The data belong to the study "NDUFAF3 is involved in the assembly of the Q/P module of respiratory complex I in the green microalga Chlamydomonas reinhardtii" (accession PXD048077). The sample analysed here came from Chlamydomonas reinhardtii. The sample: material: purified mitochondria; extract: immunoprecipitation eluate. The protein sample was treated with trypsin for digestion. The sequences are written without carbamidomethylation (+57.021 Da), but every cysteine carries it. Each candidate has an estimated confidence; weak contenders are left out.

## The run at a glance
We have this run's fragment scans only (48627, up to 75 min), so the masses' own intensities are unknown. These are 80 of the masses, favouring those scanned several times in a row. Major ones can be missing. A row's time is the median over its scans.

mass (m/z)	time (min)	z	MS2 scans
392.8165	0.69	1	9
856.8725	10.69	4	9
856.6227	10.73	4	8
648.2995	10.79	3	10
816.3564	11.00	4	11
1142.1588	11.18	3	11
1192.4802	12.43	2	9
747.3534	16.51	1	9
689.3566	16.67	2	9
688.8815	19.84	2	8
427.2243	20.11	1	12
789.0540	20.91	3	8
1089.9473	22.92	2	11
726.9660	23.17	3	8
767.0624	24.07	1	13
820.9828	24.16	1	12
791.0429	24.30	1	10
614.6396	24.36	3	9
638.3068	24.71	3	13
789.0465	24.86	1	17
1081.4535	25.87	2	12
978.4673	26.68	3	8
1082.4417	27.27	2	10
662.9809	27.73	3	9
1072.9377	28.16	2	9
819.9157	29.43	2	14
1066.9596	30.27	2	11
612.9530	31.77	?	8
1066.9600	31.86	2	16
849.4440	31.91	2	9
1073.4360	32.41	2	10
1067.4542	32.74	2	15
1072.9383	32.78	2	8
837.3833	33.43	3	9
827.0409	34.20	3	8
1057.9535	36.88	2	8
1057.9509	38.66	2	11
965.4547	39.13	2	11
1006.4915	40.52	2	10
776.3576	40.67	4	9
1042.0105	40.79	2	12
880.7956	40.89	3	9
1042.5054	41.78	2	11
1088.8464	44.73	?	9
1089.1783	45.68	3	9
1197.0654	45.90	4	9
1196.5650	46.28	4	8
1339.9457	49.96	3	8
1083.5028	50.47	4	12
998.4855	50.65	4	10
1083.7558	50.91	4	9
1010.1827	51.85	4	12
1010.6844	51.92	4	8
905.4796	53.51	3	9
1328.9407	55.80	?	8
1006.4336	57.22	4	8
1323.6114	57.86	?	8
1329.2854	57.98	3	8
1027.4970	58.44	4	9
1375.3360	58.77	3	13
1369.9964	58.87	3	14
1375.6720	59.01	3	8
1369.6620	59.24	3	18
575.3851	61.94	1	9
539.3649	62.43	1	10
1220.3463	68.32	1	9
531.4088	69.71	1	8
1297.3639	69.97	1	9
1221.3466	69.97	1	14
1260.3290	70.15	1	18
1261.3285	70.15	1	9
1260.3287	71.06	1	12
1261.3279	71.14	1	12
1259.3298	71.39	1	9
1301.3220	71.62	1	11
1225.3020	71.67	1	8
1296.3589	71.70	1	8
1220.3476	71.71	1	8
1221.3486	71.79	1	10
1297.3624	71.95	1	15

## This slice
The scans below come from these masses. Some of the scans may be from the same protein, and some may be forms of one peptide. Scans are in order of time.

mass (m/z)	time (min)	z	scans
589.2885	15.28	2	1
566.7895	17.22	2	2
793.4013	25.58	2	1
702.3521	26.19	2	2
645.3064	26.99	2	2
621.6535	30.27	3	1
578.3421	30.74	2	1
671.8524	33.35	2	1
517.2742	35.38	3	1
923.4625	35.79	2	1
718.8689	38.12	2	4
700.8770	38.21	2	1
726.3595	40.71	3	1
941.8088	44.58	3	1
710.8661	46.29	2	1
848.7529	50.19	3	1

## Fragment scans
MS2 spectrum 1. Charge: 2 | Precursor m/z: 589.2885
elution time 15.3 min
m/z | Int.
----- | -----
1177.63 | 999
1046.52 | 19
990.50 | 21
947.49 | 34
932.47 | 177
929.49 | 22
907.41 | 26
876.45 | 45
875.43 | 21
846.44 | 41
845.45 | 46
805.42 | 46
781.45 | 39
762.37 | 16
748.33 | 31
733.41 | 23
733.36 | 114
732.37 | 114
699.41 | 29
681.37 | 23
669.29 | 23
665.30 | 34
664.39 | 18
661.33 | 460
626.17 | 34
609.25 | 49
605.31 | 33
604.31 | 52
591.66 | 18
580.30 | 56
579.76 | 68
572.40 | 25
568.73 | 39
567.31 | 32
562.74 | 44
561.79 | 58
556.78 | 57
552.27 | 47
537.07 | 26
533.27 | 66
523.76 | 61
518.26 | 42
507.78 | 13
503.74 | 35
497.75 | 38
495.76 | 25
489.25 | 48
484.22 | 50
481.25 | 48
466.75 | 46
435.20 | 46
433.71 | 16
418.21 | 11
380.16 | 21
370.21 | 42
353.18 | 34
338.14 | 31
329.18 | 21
Annotation: 466.75 y10++, 523.76 y12++, 533.27 y5, 604.31 y6, 661.33 y7, 732.37 y8, 845.45 y9, 932.47 y10, 1046.52 y12
Putative IDs:
1) MGGSLAGASAEAR: 0.99

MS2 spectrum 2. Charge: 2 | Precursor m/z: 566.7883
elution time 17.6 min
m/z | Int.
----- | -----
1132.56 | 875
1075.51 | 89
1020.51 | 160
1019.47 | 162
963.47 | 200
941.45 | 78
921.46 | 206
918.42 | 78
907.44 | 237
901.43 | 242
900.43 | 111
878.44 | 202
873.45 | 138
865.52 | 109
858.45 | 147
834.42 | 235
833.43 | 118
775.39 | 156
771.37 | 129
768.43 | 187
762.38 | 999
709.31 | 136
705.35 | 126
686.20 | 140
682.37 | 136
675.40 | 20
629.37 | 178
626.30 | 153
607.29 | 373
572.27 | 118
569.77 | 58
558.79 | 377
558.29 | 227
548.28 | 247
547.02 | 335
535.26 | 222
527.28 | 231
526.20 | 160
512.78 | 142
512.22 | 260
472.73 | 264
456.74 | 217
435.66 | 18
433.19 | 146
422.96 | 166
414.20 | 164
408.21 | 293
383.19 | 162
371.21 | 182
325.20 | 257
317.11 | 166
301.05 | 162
Annotation: 408.21 y8-H2O++, 472.73 y9-H2O++, 527.28 b6, 535.26 y4, 705.35 y6, 762.38 y7, 833.43 y8, 1019.47 y10, 1132.56 prec
Putative IDs:
1) LGEAGVAEVCK: 0.90

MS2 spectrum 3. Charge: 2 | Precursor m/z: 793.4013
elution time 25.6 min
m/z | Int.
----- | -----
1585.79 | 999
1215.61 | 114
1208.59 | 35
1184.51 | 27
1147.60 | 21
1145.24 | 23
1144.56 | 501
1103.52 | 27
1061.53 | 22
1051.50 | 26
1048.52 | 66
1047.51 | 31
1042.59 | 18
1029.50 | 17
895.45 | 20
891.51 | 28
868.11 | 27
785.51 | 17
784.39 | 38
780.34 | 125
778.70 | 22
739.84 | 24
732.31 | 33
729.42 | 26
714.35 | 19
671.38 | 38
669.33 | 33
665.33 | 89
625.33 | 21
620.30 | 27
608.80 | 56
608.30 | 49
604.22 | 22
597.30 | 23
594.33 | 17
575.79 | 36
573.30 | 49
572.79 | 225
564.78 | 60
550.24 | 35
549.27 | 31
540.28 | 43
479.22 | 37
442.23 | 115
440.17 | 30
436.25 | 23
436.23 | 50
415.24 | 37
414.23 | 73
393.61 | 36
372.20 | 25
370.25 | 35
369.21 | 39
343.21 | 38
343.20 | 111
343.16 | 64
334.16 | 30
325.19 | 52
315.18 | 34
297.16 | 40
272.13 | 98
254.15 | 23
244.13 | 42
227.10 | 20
Annotation: 244.13 a3, 272.13 b3, 325.19 internal GVAP, 343.16 internal N(+0.98)GVA, 414.23 a5, 436.23 y4, 442.23 b5, 572.79 y12++, 608.30 y6, 665.33 y7, 780.34 y8, 784.39 prec-H2O++, 1029.50 y11-H2O, 1047.51 y11, 1061.53 b12-H2O, 1144.56 y12, 1215.61 y13, 1585.79 prec
Putative IDs:
1) VN(+0.98)GVAPGPIDGTAGMTK: 0.95

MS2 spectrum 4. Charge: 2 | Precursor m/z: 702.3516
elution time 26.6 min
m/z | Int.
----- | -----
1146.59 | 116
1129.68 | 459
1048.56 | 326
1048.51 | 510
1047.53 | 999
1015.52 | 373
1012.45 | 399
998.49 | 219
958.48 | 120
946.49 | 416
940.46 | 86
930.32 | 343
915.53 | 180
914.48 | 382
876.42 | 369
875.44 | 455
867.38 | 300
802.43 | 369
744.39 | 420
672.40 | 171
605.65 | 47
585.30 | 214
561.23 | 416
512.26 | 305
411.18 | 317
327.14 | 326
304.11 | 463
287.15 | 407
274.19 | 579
Annotation: 274.19 y2, 744.39 y7, 875.44 y8, 940.46 b10-H2O, 946.49 y9, 958.48 b10, 1047.53 y10, 1146.59 y11
Putative IDs:
1) AEGVTAMGLQGDVR: 0.99

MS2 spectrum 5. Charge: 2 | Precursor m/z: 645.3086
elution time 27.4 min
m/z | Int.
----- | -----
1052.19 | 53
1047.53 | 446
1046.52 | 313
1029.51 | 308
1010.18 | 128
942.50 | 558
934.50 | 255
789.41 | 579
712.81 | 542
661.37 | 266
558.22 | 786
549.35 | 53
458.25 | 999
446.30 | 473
Annotation: 558.22 b5, 661.37 y5, 1029.51 y9-NH3, 1046.52 y9
Putative IDs:
1) DQNAEAEPLFR: 0.90

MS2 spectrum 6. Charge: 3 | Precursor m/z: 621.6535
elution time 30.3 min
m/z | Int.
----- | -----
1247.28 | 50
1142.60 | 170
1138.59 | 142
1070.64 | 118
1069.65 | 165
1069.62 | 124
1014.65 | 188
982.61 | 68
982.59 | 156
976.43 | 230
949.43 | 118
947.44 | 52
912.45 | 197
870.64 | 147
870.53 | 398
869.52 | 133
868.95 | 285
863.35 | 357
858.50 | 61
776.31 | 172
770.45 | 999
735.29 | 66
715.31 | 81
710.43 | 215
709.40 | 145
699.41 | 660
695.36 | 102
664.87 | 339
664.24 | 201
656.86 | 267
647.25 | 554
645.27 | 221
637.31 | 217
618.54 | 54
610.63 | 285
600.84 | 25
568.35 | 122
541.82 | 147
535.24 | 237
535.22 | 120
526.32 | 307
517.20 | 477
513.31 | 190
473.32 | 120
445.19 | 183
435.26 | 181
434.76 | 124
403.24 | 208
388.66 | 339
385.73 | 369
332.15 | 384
Annotation: 385.73 y7++, 435.26 y8++, 473.32 y4, 517.20 b5-H2O, 526.32 y10-H2O++, 535.22 b5, 600.84 y11++, 645.27 b6-H2O, 664.87 y12++, 699.41 y6, 770.45 y7, 776.31 b7-H2O, 863.35 b8-H2O, 869.52 y8, 976.43 b9-H2O, 982.61 y9, 1069.65 y10
Putative IDs:
1) QADGYQMSLVAPEKGLR: 0.99

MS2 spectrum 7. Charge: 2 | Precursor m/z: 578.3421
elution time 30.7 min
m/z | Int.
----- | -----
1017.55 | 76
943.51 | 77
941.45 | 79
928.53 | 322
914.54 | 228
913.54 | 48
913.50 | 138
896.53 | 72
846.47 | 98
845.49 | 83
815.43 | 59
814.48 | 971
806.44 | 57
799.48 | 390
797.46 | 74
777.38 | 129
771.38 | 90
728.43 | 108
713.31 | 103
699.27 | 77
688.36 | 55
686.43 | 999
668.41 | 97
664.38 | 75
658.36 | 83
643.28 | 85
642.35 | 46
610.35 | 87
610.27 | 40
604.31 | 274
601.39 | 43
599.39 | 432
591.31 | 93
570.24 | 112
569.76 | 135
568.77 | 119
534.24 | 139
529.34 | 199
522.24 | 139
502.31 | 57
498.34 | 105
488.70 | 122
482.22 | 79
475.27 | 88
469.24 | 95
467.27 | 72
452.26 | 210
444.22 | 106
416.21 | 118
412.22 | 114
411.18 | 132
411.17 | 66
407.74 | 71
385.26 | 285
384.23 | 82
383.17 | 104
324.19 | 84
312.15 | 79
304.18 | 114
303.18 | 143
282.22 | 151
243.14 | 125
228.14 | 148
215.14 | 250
Annotation: 215.14 a2, 324.19 b3-H2O, 385.26 y3, 407.74 y7++, 498.34 y4, 599.39 y5, 668.41 y6-H2O, 686.43 y6, 797.46 y7-NH3, 814.48 y7, 896.53 y8-NH3, 913.54 y8
Putative IDs:
1) ELVQSTIPLR: 0.99
Probably co-isolated: EVEAAQLLAGR (2+, m/z 578.82): 303.18 y3, 529.34 y5, 799.48 y8, 928.53 y9

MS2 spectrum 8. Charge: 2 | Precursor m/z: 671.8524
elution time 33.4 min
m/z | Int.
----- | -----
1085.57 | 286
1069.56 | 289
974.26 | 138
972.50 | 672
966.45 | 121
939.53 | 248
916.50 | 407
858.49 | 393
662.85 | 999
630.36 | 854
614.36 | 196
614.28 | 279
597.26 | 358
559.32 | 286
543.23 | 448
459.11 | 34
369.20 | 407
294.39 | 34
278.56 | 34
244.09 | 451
Annotation: 244.09 internal GGE, 559.32 y5, 597.26 b6-NH3, 614.28 b6, 630.36 y6, 662.85 prec-H2O++, 966.45 b10-H2O, 972.50 y10, 1085.57 y11
Putative IDs:
1) QELGGEVAEALAR: 0.90

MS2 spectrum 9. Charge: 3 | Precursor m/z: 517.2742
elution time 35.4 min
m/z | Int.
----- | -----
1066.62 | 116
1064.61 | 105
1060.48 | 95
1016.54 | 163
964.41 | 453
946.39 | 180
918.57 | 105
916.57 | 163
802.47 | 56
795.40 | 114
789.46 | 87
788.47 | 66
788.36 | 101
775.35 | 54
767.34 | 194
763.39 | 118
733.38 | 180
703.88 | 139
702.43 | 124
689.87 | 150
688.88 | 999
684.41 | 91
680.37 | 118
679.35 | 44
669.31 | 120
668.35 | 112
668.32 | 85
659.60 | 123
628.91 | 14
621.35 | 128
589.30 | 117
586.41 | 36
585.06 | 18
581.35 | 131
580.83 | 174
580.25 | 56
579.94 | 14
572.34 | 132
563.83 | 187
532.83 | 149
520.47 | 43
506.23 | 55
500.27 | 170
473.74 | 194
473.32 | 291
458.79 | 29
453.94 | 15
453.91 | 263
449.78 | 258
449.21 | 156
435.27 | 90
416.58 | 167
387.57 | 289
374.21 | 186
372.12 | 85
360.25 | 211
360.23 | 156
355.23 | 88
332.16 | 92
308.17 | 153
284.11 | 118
Annotation: 332.16 internal SPF, 360.23 y3, 372.12 b3-H2O, 387.57 y10+++, 416.58 y11+++, 449.78 y8-H2O++, 458.79 y8++, 473.32 y4, 572.34 y10-NH3++, 586.41 y5, 679.35 b12-H2O++, 680.37 y12-NH3++, 684.41 y6-NH3, 688.88 y12++, 788.47 y7, 916.57 y8, 946.39 b8-H2O, 964.41 b8, 1060.48 b9-NH3
Putative IDs:
1) (+42.01)-MESPFKSDILKGR: 0.99

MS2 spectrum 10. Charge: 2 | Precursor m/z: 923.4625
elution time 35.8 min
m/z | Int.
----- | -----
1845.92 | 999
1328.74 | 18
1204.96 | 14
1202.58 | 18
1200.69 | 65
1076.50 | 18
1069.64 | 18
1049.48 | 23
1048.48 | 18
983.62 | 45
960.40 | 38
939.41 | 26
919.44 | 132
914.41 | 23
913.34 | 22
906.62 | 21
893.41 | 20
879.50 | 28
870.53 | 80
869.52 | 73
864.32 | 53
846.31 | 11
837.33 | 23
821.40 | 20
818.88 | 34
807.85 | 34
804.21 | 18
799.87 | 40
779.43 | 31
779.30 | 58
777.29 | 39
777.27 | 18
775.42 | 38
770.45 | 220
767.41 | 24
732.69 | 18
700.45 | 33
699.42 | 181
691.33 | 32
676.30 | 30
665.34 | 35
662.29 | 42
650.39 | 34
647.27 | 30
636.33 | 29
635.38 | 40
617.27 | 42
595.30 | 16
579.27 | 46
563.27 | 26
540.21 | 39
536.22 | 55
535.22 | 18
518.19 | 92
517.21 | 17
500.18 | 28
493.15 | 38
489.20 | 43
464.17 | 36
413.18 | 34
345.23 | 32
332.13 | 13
Compared with scan 6, this peptide measures about 17.03 Da lighter. Shared peaks include that scan's y6, y7, y8 and y10. Moved by the same mass: scan 6's b5 to 518.19.
Annotation: 345.23 y3, 500.18 b5-H2O, 518.19 b5, 699.42 y6, 770.45 y7, 777.29 b7, 846.31 b8-H2O, 864.32 b8, 869.52 y8, 870.53 y8 isotope, 1069.64 y10, 1200.69 y11, 1328.74 y12, 1845.92 prec
Putative IDs:
1) (-17.03)-QADGYQMSLVAPEKGLR: 0.99

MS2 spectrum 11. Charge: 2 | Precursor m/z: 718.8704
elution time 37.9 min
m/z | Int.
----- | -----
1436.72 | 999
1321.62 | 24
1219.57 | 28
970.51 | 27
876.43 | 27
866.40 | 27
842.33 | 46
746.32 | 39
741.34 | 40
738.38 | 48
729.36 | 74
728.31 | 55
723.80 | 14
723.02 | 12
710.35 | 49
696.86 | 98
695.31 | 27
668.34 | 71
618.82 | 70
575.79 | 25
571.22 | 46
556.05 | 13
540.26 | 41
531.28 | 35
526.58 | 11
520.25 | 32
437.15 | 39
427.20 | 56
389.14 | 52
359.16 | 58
Annotation: no ion series assigned
Putative IDs: no confident match

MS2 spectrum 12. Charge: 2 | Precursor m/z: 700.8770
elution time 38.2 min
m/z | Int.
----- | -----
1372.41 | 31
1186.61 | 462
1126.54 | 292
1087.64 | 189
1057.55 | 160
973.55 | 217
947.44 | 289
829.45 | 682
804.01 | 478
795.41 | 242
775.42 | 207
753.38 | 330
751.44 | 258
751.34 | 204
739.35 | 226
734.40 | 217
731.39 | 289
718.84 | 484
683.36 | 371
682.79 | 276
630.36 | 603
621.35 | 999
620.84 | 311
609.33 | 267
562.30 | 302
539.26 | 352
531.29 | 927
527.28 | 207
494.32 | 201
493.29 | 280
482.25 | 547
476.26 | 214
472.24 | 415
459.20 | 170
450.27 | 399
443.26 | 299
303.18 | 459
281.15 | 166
Annotation: 303.18 y2, 459.20 b4, 531.29 y4, 630.36 y5, 753.38 b7-H2O, 829.45 y7, 1057.55 y9, 1186.61 y10
Putative IDs:
1) TLEDLQAVIDQR: 0.98

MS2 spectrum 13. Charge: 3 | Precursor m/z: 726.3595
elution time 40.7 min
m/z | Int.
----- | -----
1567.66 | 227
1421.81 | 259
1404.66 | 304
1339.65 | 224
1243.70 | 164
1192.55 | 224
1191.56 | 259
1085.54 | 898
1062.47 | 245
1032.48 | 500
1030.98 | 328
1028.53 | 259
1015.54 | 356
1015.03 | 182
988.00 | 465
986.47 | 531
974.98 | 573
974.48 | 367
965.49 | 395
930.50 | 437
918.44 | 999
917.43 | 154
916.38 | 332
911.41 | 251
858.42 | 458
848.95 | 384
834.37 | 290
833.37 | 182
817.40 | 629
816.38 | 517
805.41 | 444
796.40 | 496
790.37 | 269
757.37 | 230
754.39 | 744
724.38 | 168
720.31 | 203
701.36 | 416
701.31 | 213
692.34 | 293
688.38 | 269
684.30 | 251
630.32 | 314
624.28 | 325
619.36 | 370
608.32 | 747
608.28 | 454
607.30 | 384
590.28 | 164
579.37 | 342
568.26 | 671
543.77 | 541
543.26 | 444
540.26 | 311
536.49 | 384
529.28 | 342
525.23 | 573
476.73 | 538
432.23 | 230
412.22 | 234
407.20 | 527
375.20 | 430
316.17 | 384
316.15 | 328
Annotation: no ion series assigned
Putative IDs: unidentified

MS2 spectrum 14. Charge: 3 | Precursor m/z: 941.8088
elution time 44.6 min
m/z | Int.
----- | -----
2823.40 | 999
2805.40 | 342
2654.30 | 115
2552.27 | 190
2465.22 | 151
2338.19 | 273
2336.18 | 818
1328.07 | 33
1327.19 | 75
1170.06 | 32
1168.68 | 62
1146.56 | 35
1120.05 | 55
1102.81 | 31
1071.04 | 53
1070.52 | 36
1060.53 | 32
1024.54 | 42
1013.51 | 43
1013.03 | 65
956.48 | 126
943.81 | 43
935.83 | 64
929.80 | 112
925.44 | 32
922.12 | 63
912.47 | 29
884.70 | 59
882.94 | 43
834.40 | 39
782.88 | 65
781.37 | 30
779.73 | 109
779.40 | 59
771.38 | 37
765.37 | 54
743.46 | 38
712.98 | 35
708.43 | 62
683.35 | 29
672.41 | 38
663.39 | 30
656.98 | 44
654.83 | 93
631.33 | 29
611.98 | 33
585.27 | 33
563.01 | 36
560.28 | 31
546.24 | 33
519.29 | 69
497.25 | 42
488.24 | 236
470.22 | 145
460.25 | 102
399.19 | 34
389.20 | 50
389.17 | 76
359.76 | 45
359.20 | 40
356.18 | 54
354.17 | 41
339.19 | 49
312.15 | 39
Annotation: 359.20 b4, 470.22 b5-H2O, 488.24 b5, 519.29 y5, 781.37 b8-H2O, 782.88 y14++, 882.94 y16++, 912.47 b9, 956.48 y17++, 1013.03 y18++, 1024.54 y9, 1070.52 y19++, 1120.05 y20++, 1146.56 b11, 2336.18 y21, 2465.22 y22, 2552.27 y23, 2823.40 prec
Putative IDs:
1) VATSEPVDIFSLEQPADYDKVSVTGR: 0.90

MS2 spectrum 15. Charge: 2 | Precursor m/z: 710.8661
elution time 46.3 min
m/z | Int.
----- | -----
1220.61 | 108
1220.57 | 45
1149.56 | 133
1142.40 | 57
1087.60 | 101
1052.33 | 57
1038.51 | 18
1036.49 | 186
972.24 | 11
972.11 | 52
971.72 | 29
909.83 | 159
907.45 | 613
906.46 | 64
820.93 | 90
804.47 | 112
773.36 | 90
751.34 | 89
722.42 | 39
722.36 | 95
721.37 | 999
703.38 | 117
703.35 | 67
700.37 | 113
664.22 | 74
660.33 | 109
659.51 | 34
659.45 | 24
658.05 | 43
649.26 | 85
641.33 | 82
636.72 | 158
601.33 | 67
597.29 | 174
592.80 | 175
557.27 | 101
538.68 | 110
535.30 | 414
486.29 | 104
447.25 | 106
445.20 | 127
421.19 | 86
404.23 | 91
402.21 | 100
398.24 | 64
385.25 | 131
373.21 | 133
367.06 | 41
Annotation: 385.25 b4, 535.30 y4, 700.37 b6, 703.35 y6-H2O, 721.37 y6, 907.45 y7, 1036.49 y8, 1149.56 y9, 1220.61 y10
Putative IDs:
1) SLALEWGEFNVR: 0.99

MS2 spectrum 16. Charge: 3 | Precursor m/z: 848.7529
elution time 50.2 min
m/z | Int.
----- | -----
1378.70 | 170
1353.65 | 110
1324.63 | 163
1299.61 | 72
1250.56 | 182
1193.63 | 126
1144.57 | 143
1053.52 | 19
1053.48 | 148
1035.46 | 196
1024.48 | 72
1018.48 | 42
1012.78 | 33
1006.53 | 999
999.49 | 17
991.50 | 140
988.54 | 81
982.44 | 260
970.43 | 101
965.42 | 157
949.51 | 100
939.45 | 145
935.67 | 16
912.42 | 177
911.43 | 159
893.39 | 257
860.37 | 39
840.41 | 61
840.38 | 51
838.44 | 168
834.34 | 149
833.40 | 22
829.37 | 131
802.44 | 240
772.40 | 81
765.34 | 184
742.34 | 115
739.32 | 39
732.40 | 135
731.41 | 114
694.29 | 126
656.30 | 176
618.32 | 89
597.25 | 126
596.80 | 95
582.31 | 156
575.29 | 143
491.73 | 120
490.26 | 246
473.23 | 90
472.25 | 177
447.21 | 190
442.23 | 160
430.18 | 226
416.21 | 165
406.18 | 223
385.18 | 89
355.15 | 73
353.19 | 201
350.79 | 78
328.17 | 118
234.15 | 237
Annotation: 385.18 internal QQQ, 472.25 y4-H2O, 473.23 y4-NH3, 490.26 y4, 618.32 y5, 731.41 y6, 739.32 b8, 802.44 y7, 840.38 b9, 893.39 b10-H2O, 949.51 y8, 982.44 b11, 988.54 y9-H2O, 1006.53 y9, 1035.46 b12-H2O, 1053.48 b12, 1378.70 y12
Putative IDs:
1) AAGPTDPETAAALDAWGFALQQQSK: 0.90

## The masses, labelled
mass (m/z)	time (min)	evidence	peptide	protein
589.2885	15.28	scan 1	MGGSLAGASAEAR	Dynamin-related GTPase (A0A2K3E0G2)
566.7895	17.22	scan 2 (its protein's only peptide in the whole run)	LGEAGVAEVCK	Flagellar associated protein (A0A2K3E887) (rests on one peptide)
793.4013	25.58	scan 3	VN(+0.98)GVAPGPIDGTAGMTK	2,4-dienoyl-CoA reductase [(3E)-enoyl-CoA-producing] (A0A2K3CR15)
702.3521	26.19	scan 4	AEGVTAMGLQGDVR	2,4-dienoyl-CoA reductase [(3E)-enoyl-CoA-producing] (A0A2K3CR15)
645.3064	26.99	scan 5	DQNAEAEPLFR	Uncharacterized protein (A0A2K3D212)
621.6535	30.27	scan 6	QADGYQMSLVAPEKGLR	Dynamin-related GTPase (A0A2K3E0G2)
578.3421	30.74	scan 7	ELVQSTIPLR	2,4-dienoyl-CoA reductase [(3E)-enoyl-CoA-producing] (A0A2K3CR15)
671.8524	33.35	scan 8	QELGGEVAEALAR	RAP domain-containing protein (A0A2K3CWU3)
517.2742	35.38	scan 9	(+42.01)-MESPFKSDILKGR	2,4-dienoyl-CoA reductase [(3E)-enoyl-CoA-producing] (A0A2K3CR15)
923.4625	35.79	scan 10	(-17.03)-QADGYQMSLVAPEKGLR	Dynamin-related GTPase (A0A2K3E0G2)
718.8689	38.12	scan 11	unknown	-
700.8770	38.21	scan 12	TLEDLQAVIDQR	RAP domain-containing protein (A0A2K3CWU3)
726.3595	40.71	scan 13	unknown	-
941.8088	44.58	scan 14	VATSEPVDIFSLEQPADYDKVSVTGR	SURF1-like protein (A8JF96)
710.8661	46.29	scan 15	SLALEWGEFNVR	2,4-dienoyl-CoA reductase [(3E)-enoyl-CoA-producing] (A0A2K3CR15)
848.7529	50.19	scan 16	AAGPTDPETAAALDAWGFALQQQSK	Uncharacterized protein (A0A2K3D212)

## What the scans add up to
- Scans 1, 6 and 10: 2 peptides of Dynamin-related GTPase (CHLRE_02g079550v5, A0A2K3E0G2). These scans cover residues 105-121 and 577-589 of its 868 residues.
- Scans 3, 4, 7, 9 and 15: 5 peptides of 2,4-dienoyl-CoA reductase [(3E)-enoyl-CoA-producing] (CHLRE_17g731850v5, A0A2K3CR15). These scans cover residues 1-13, 58-71, 178-206 and 213-222 of its 301 residues.
- Scans 5 and 16: 2 peptides of Uncharacterized protein (CHLRE_12g495250v5, A0A2K3D212). These scans cover residues 455-479 and 646-656 of its 730 residues.
- Scans 8 and 12: 2 peptides of RAP domain-containing protein (CHLRE_15g638401v5, A0A2K3CWU3). These scans cover residues 214-225 and 684-696 of its 1012 residues.